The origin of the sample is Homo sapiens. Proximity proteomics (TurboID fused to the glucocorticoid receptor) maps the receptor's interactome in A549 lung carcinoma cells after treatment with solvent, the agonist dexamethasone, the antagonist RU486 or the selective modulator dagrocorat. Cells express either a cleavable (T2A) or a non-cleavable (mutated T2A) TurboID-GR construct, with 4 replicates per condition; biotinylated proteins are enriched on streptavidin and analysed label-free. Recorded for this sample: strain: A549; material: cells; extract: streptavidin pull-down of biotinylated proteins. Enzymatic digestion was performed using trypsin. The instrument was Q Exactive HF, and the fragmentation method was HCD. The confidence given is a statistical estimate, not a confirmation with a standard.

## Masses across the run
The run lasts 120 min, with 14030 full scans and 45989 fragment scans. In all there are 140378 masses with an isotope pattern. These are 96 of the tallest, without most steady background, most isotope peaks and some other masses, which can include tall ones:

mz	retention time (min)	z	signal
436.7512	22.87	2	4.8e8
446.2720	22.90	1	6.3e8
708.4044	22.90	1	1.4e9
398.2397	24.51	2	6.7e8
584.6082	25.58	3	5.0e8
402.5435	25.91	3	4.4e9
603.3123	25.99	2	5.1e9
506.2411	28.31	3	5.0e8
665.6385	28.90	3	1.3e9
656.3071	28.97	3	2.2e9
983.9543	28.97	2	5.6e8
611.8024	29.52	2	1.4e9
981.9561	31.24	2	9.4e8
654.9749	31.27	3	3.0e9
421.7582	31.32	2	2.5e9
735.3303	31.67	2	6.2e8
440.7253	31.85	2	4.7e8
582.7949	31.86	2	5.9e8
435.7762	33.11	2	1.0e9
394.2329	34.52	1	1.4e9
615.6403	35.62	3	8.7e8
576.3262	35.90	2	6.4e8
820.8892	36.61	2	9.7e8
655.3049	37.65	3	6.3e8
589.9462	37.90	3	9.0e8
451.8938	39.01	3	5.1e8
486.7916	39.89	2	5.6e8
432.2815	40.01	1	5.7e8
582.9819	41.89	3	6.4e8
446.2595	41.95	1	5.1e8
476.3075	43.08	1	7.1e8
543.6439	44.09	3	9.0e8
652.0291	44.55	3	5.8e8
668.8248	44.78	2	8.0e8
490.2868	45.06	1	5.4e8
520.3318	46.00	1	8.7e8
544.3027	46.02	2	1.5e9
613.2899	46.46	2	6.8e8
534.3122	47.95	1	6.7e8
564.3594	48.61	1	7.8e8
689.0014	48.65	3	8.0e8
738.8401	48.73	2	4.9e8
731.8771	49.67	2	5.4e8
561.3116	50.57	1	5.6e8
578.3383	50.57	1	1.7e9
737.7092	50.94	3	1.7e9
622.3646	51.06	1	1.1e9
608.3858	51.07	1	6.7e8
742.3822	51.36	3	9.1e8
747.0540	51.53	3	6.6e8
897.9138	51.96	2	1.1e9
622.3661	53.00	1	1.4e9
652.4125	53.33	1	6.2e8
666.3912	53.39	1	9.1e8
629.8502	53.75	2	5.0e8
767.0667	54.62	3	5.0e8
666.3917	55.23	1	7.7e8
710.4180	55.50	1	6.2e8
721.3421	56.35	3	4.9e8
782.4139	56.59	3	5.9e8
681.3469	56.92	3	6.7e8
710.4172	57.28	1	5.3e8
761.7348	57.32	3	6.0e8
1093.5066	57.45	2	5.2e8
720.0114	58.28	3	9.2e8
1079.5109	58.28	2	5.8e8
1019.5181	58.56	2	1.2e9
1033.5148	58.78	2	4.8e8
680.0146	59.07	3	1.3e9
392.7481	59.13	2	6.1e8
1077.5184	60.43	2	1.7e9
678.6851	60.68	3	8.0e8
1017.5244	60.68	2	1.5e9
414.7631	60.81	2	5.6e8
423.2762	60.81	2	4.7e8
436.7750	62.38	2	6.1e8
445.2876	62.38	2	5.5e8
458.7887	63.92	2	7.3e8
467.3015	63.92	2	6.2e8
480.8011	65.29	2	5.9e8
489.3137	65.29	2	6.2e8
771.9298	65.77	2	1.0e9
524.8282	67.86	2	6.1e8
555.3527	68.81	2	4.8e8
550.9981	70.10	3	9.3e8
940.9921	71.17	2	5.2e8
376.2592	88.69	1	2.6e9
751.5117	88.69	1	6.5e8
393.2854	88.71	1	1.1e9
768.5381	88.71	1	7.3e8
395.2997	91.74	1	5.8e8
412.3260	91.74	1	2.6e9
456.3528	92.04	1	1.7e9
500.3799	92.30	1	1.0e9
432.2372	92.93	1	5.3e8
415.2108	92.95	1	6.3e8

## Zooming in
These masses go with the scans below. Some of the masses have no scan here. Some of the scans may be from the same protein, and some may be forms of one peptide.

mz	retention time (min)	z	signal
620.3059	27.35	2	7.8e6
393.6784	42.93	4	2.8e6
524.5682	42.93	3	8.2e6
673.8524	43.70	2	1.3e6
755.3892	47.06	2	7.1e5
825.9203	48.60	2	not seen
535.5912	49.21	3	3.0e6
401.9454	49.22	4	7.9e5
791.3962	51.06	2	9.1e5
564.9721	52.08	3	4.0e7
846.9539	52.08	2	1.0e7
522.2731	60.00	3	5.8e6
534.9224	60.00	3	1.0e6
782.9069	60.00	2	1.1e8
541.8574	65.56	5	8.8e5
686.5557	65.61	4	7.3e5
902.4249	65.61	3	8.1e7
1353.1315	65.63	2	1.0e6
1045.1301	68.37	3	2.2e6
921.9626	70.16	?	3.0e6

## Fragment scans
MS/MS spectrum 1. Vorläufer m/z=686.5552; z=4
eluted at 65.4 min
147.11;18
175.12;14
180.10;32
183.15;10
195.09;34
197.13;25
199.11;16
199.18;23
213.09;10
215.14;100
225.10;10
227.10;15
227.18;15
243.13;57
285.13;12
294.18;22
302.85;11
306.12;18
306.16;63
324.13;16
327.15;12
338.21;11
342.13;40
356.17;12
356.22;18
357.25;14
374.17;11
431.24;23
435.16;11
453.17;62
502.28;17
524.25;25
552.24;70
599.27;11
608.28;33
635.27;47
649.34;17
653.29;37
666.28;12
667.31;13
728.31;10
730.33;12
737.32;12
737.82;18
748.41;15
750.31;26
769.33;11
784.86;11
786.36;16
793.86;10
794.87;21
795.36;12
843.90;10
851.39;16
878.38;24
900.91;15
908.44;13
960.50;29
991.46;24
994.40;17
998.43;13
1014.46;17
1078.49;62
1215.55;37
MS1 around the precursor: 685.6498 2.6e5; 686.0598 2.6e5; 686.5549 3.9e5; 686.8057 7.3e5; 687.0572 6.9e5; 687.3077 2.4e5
Possible sequences: not identified

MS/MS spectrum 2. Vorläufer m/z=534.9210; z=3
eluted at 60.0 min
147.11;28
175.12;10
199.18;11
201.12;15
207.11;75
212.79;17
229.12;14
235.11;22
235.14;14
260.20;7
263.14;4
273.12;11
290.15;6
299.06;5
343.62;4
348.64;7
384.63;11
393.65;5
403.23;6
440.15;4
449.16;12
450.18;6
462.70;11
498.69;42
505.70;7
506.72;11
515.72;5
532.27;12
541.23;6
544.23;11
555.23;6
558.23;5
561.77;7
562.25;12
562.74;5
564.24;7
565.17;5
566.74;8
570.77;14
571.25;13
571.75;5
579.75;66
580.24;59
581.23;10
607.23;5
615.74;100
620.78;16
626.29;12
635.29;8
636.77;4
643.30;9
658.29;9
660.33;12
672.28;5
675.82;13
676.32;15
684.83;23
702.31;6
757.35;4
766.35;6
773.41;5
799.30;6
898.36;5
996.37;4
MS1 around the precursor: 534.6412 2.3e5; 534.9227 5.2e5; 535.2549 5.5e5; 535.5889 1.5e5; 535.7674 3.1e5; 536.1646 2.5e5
Possible sequences:
1. AYVEANQMLGDLIK with a calcium ion in place of two protons (+37.947 Da); the site is not settled 35%
From: Pyruvate carboxylase, mitochondrial (PC, P11498), if the peptide is right
Peaks accounted for:
ion	m/z
y1	147.11
y2	260.20
y11^2	635.29
y12^2	684.83
y13^2	766.35
b2	235.11
y11-18^2	626.29
y12-18^2	675.82
y13-18^2	757.35
a2	207.11
y12-18^2 13C	676.32

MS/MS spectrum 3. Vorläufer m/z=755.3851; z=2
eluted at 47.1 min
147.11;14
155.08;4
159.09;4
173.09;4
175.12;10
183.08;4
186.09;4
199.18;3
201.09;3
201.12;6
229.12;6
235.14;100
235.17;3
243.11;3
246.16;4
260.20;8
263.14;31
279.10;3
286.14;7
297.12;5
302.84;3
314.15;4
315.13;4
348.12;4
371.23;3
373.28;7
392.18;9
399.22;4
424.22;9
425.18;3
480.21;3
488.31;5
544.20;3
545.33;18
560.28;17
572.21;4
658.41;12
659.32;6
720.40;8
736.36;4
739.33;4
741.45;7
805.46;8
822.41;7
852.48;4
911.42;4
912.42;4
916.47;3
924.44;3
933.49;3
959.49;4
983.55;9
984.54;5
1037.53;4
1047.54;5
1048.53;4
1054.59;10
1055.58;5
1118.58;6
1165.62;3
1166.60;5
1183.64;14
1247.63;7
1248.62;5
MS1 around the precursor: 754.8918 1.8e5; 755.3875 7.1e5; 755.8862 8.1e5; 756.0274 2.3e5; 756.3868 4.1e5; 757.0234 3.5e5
Possible sequences:
1. YVEANQM(ox)LGDLIK 99%
From: Pyruvate carboxylase, mitochondrial (PC, P11498)
Peaks accounted for:
ion	m/z
y1	147.11
y2	260.20
y3	373.28
y4	488.31
y5	545.33
y6	658.41
y7	805.46
y9	1047.54
y10	1118.58
y11	1247.63
b2	263.14
b3	392.18
y7-64	741.45
y8-17	916.47
y9-64	983.55
y10-64	1054.59
y11-64	1183.64
a2	235.14
internal EA-28	173.09
internal EA-18	183.08
internal AN	186.09
internal EA	201.09
internal VE-28	201.12
internal VE	229.12
internal NQ	243.11
internal LGD	286.14
internal EAN-18	297.12
internal ANQ	314.15
internal EAN	315.13
internal LGDL	399.22

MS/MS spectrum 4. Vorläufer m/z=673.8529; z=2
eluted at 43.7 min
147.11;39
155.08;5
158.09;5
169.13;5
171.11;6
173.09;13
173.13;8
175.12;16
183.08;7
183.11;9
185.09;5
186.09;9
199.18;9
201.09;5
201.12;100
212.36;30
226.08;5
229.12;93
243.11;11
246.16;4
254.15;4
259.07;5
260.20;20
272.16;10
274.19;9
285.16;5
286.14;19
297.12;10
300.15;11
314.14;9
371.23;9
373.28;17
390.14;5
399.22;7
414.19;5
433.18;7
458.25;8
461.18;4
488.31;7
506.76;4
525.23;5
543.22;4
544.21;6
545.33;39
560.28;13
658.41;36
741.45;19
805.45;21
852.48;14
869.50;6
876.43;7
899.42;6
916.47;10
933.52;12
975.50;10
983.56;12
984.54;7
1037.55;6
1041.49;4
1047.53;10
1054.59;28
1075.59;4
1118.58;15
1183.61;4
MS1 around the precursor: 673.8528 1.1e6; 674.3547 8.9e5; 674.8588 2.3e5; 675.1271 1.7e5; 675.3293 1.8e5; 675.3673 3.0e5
Relative to scan 3, the neutral mass is about 163.06 Da lighter. Recurring here: that scan's y1, y2, y3, y4, y5, y6, y7 and y10. Shifted by that mass: scan 3's b3 to 229.12 (b2 here).
Possible sequences:
1. VEANQM(ox)LGDLIK 99%
From: Pyruvate carboxylase, mitochondrial (PC, P11498)
Peaks accounted for:
ion	m/z
y1	147.11
y2	260.20
y3	373.28
y4	488.31
y5	545.33
y6	658.41
y7	805.45
y10	1118.58
b2	229.12
b3	300.15
b4	414.19
y7-64	741.45
y8-64	869.50
y8-17	916.47
y8-18^2	458.25
y10-64	1054.59
b5-17	525.23
a2	201.12
a3	272.16
internal AN-28	158.09
internal LG	171.11
internal AN	186.09
internal NQ	243.11
internal LGD	286.14
internal ANQ	314.14
internal NQM(ox)	390.14
internal LGDL	399.22
internal M(ox)LGD	433.18
internal ANQM(ox)	461.18

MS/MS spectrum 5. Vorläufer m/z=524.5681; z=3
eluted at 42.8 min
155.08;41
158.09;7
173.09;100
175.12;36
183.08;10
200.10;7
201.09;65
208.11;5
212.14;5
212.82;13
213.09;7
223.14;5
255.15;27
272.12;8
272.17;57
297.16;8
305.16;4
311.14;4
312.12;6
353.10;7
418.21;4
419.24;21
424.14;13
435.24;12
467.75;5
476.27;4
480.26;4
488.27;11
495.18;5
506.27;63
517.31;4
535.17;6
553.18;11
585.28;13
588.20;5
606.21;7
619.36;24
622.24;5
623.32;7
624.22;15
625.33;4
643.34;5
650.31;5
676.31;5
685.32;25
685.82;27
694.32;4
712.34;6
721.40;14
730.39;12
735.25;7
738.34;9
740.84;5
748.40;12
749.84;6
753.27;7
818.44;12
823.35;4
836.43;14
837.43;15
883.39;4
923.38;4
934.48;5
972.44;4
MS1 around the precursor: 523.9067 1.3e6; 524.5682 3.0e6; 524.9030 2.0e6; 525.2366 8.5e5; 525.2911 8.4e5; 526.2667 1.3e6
Possible sequences:
1. AEAEAQAEELSFPR with an aluminium ion in place of three protons (+23.958 Da) (unlocalised) 90%
From: Pyruvate carboxylase, mitochondrial (PC, P11498)
Peaks accounted for:
ion	m/z
y1	175.12
y2	272.17
y3	419.24
y4	506.27
y5	619.36
y6	748.40
y8	972.44
b2	201.09
b3	272.12
y1-17	158.09
y2-17	255.15
y4-18	488.27
y6-18	730.39
y7-18	883.39
b2-18	183.08
a2	173.09
internal AQ	200.10
internal QAE(al)	353.10
internal AQAE(al)	424.14

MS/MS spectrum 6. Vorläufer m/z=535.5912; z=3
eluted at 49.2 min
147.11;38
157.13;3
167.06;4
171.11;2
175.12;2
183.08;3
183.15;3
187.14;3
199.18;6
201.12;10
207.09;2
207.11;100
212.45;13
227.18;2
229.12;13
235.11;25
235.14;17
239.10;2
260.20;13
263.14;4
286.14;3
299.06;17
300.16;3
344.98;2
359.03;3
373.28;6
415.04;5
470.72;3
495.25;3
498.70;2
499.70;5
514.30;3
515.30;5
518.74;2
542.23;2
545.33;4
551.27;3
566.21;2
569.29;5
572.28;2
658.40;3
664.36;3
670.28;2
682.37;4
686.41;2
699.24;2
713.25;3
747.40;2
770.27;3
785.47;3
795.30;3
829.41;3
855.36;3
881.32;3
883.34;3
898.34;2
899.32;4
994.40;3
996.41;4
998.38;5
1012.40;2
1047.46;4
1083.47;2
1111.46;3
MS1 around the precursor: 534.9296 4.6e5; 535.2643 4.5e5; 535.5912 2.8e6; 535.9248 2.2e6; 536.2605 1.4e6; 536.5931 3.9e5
Against scan 3, the neutral mass is about 95.00 Da heavier. Recurring here: that scan's y1, y2 and y3.
Possible sequences:
1. AYVEANQM(ox)LGDLIK and an aluminium ion in place of three protons (+23.958 Da), position not fixed by the fragments 90%
From: Pyruvate carboxylase, mitochondrial (PC, P11498)
Peaks accounted for:
ion	m/z
y1	147.11
y2	260.20
y3	373.28
y3^2	187.14
y5	569.29
y6	682.37
y7	829.41
b2	235.11
y5-18	551.27
y6-18	664.36
y8-17^2	470.72
a2	207.11
internal LG	171.11
internal LI-28	199.18
internal VE-28	201.12
internal LI	227.18
internal VE	229.12
internal YV-28	235.14
internal YV	263.14
internal VEA	300.16

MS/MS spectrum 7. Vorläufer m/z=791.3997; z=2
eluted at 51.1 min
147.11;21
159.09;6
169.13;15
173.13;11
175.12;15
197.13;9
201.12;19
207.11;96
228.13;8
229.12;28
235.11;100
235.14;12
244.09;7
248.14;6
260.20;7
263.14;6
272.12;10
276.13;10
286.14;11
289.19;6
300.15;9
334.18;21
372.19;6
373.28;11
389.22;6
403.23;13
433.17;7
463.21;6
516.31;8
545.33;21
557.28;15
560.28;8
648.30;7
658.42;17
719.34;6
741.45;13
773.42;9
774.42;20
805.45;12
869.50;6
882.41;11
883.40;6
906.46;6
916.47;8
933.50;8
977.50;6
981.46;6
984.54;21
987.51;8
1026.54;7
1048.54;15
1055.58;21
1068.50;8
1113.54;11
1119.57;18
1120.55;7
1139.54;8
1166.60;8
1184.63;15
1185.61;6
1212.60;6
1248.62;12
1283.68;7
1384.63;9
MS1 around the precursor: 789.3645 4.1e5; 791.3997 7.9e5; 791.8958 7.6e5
Relative to scan 6, this peptide measures about 22.97 Da lighter. The peaks in common include that scan's b2, y1, y2 and y3.
Possible sequences:
1. AYVEAN(deam)QM(ox)LGDLIK 90%
2. AYVEANQ(deam)M(ox)LGDLIK 10%
The peaks do not settle the modification site.
From: Pyruvate carboxylase, mitochondrial (PC, P11498)
Peaks accounted for under the best match:
ion	m/z
y1	147.11
y2	260.20
y3	373.28
y5	545.33
y6	658.42
y7	805.45
y7^2	403.23
y8	933.50
y9	1048.54
y10	1119.57
y11	1248.62
b2	235.11
b3	334.18
b4	463.21
y7-64	741.45
y8-17	916.47
y9-64	984.54
y10-64	1055.58
y12-64	1283.68
a2	207.11
internal VE-28	201.12
internal VE	229.12
internal YV-28	235.14
internal N(deam)Q	244.09
internal YV	263.14
internal LGD	286.14
internal VEA	300.15

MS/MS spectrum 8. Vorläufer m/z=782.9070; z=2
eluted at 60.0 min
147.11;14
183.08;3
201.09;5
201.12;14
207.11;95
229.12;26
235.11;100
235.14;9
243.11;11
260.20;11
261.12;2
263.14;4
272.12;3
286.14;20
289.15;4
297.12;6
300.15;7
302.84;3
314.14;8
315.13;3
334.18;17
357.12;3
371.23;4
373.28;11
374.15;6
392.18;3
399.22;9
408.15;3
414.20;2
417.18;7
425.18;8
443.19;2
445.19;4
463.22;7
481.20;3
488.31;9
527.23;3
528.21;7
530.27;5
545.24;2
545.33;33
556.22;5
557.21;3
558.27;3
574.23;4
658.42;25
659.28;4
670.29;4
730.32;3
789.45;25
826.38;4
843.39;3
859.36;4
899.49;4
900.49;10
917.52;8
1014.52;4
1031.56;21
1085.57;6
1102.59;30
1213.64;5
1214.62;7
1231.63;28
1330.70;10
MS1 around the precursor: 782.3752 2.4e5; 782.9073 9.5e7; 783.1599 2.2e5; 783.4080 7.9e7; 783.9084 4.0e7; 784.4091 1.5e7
Against scan 7, the neutral mass is about 16.99 Da lighter. The peaks in common include that scan's b2, b3, b4, y1, y2, y3, y5 and y6. Shifted by that mass: scan 7's y9 to 1031.56, y10 to 1102.59, y11 to 1231.63.
Possible sequences:
1. AYVEANQMLGDLIK 99%
From: Pyruvate carboxylase, mitochondrial (PC, P11498)
Peaks accounted for:
ion	m/z
y1	147.11
y2	260.20
y3	373.28
y4	488.31
y5	545.33
y6	658.42
y7	789.45
y8	917.52
y9	1031.56
y10	1102.59
y11	1231.63
y12	1330.70
b2	235.11
b3	334.18
b4	463.22
y8-18	899.49
y8-17	900.49
y9-17	1014.52
y10-17	1085.57
a2	207.11
internal EA-18	183.08
internal EA	201.09
internal VE-28	201.12
internal VE	229.12
internal YV-28	235.14
internal NQ	243.11
internal YV	263.14
internal LGD	286.14
internal EAN-18	297.12
internal VEA	300.15
internal ANQ	314.14
internal EAN	315.13
internal NQM	374.15
internal YVE	392.18
internal LGDL	399.22
internal VEAN	414.20
internal MLGD	417.18
internal EANQ	443.19
internal ANQM	445.19

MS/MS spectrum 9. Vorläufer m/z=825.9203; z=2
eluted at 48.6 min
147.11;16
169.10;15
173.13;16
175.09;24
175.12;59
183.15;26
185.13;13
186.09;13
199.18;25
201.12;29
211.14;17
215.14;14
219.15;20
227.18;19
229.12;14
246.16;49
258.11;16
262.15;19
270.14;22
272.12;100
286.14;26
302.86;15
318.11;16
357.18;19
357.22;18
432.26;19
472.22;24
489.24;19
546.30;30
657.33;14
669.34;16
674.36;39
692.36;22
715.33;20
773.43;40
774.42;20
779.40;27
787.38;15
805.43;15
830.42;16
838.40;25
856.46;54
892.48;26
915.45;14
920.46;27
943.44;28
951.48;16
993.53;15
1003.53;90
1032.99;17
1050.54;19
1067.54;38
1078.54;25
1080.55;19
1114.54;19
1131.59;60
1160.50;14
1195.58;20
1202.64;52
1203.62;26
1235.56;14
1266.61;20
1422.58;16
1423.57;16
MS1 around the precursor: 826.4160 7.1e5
Possible sequences:
1. VGDLAQFM(ox)VQNGLSR 99%
From: Pyruvate carboxylase, mitochondrial (PC, P11498)
Peaks accounted for:
ion	m/z
y1	175.12
y2	262.15
y4	432.26
y5	546.30
y6	674.36
y7	773.43
y8	920.46
y9	1067.54
y10	1195.58
y11	1266.61
b3	272.12
y6-17	657.33
y8-64	856.46
y9-64	1003.53
y10-64	1131.59
internal GDL	286.14
internal GDLA	357.18

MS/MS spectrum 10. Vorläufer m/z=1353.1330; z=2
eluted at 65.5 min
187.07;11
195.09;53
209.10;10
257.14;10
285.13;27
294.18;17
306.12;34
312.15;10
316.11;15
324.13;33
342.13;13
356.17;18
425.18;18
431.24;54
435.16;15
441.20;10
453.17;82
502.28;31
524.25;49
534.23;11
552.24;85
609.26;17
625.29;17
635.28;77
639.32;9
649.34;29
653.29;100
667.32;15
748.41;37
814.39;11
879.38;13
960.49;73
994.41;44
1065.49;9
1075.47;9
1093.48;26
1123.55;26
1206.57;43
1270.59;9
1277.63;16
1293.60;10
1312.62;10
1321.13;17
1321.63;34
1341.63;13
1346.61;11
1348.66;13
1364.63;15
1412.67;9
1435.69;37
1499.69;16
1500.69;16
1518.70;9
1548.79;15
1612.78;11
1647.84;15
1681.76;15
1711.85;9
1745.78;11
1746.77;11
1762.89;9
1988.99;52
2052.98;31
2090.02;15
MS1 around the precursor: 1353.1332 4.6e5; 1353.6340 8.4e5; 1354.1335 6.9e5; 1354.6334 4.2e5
Possible sequences:
1. HGEEVTPEDVLSAAM(ox)YPDVFAHFK 99%
From: Pyruvate carboxylase, mitochondrial (PC, P11498)
Peaks accounted for:
ion	m/z
y2	294.18
y3	431.24
y4	502.28
y5	649.34
y6	748.41
y8	960.49
y9	1123.55
y10	1270.59
y11	1341.63
y12	1412.67
y13	1499.69
y14	1612.78
y15	1711.85
y18	2052.98
b2	195.09
b3	324.13
b4	453.17
b5	552.24
b6	653.29
b8	879.38
b9	994.41
b10	1093.48
b11	1206.57
b12	1293.60
b13	1364.63
y11-64	1277.63
y12-64	1348.66
y14-64	1548.79
y15-64	1647.84
y19-64	2090.02
b3-18	306.12
b4-18	435.16
b5-18	534.23
b6-18	635.28
b10-18	1075.47
b13-18	1346.61
b15-64	1518.70
a4	425.18
a5	524.25
a6	625.29
a10	1065.49
precursor-64^2	1321.13
internal GE	187.07
internal AH	209.10
internal HF-28	257.14
internal HF	285.13
internal PDV	312.15
internal GEE	316.11
internal PED	342.13
internal FAH	356.17
internal PEDV	441.20
internal PDVFAH	667.32
precursor-64^2 13C	1321.63
y13 13C	1500.69

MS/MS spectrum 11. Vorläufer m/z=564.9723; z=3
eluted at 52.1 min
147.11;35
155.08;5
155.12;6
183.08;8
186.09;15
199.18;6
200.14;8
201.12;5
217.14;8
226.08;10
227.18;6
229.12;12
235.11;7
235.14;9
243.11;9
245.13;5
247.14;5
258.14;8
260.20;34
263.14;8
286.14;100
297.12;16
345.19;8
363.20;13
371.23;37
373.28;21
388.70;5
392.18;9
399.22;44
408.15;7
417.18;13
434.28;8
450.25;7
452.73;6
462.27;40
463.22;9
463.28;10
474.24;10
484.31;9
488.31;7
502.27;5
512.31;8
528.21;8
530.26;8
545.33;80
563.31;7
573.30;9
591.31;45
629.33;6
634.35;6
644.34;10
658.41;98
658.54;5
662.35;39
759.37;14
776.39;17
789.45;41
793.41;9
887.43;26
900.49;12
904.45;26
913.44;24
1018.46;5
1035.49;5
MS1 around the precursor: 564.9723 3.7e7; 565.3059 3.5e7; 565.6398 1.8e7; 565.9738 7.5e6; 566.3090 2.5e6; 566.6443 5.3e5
Against scan 8, the neutral mass is about 128.10 Da heavier. Recurring here: scan 8's y1, y2, y3, y4, y5, y6 and y7. Moved by the same mass: that scan's b2 to 363.20 (b3 here), b3 to 462.27 (b4 here), b4 to 591.31 (b5 here).
Possible sequences:
1. KAYVEANQMLGDLIK 99%
From: Pyruvate carboxylase, mitochondrial (PC, P11498)
Peaks accounted for:
ion	m/z
y1	147.11
y2	260.20
y3	373.28
y4	488.31
y5	545.33
y6	658.41
y7	789.45
b2	200.14
b3	363.20
b4	462.27
b5	591.31
b6	662.35
b7	776.39
b7^2	388.70
b8	904.45
b8^2	452.73
b9	1035.49
y8-18^2	450.25
b3-18	345.19
b5-18	573.30
b6-18	644.34
b7-17	759.37
b8-17	887.43
b9-17	1018.46
a4	434.28
a6	634.35
internal AN	186.09
internal LI-28	199.18
internal VE-28	201.12
internal ML-28	217.14
internal LI	227.18
internal VE	229.12
internal AY	235.11
internal YV-28	235.14
internal NQ	243.11
internal ML	245.13
internal YV	263.14
internal LGD	286.14
internal YVE	392.18
internal LGDL	399.22
internal MLGD	417.18
internal AYVE	463.22

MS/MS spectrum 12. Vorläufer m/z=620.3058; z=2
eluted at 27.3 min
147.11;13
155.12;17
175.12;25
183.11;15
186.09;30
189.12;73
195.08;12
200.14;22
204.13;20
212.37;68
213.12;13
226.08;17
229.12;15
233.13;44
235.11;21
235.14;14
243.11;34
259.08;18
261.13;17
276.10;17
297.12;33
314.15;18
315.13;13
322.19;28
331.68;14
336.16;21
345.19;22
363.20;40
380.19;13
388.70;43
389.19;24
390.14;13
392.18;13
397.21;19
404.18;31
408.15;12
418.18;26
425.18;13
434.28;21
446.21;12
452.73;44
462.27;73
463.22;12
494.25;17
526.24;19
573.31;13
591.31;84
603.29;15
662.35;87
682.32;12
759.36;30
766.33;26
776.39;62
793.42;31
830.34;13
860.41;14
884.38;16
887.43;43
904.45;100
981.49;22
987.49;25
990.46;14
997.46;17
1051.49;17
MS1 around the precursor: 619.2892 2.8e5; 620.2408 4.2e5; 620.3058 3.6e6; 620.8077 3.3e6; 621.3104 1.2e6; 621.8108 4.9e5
Compared with scan 11, the neutral mass is about 453.30 Da lighter. The peaks in common include that scan's b3, b4, b5, b6, b7, b7^2, b8 and b8^2. Shifted by that mass: that scan's y7 to 336.16 (y3 here).
Possible sequences:
1. KAYVEANQM(ox)LG 99%
From: Pyruvate carboxylase, mitochondrial (PC, P11498)
Peaks accounted for:
ion	m/z
y2	189.12
y3	336.16
b2	200.14
b3	363.20
b4	462.27
b5	591.31
b6	662.35
b6^2	331.68
b7	776.39
b7^2	388.70
b8	904.45
b8^2	452.73
b9	1051.49
b2-17	183.11
b3-18	345.19
b5-18	573.31
b7-17	759.36
b7-17^2	380.19
b8-17	887.43
b9-64	987.49
a4	434.28
internal AN	186.09
internal VE	229.12
internal M(ox)L-28	233.13
internal AY	235.11
internal NQ	243.11
internal M(ox)L	261.13
internal QM(ox)	276.10
internal EAN-18	297.12
internal ANQ	314.15
internal EAN	315.13
internal NQM(ox)	390.14
internal YVE	392.18
internal AYVE	463.22

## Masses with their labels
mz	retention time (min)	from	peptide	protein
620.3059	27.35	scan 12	KAYVEANQM(ox)LG	PC
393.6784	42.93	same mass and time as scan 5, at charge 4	AEAEAQAEELSFPR with an aluminium ion in place of three protons (+23.958 Da); the site is not settled	PC
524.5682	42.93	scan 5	AEAEAQAEELSFPR and an aluminium ion in place of three protons (+23.958 Da), position not fixed by the fragments	PC
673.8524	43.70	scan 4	VEANQM(ox)LGDLIK	PC
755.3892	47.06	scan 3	YVEANQM(ox)LGDLIK	PC
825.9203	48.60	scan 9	VGDLAQFM(ox)VQNGLSR	PC
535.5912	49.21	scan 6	AYVEANQM(ox)LGDLIK with an aluminium ion in place of three protons (+23.958 Da); the site is not settled	PC
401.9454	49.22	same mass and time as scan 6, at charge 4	AYVEANQM(ox)LGDLIK, carrying an aluminium ion in place of three protons (+23.958 Da) at an undetermined site	PC
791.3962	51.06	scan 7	AYVEAN(deam)QM(ox)LGDLIK (site uncertain)	PC
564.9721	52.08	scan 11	KAYVEANQMLGDLIK	PC
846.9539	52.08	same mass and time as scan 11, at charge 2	KAYVEANQMLGDLIK	PC
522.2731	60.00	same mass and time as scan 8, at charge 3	AYVEANQMLGDLIK	PC
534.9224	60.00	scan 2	AYVEANQMLGDLIK with a calcium ion in place of two protons (+37.947 Da) (unlocalised) (only a guess)	PC, if the peptide is right
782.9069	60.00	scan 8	AYVEANQMLGDLIK	PC
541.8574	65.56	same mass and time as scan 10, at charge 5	HGEEVTPEDVLSAAM(ox)YPDVFAHFK	PC
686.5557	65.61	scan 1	unknown	-
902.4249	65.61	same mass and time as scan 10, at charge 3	HGEEVTPEDVLSAAM(ox)YPDVFAHFK	PC
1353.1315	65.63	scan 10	HGEEVTPEDVLSAAM(ox)YPDVFAHFK	PC
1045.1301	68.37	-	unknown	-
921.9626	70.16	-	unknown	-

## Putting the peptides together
- Scans 3, 4, 5, 6, 7, 8, 9, 10, 11 and 12: 8 peptides of Pyruvate carboxylase, mitochondrial (PC, P11498). These scans cover residues 892-906, 914-942 and 998-1021 of its 1178 residues. Scan 2 may belong here too.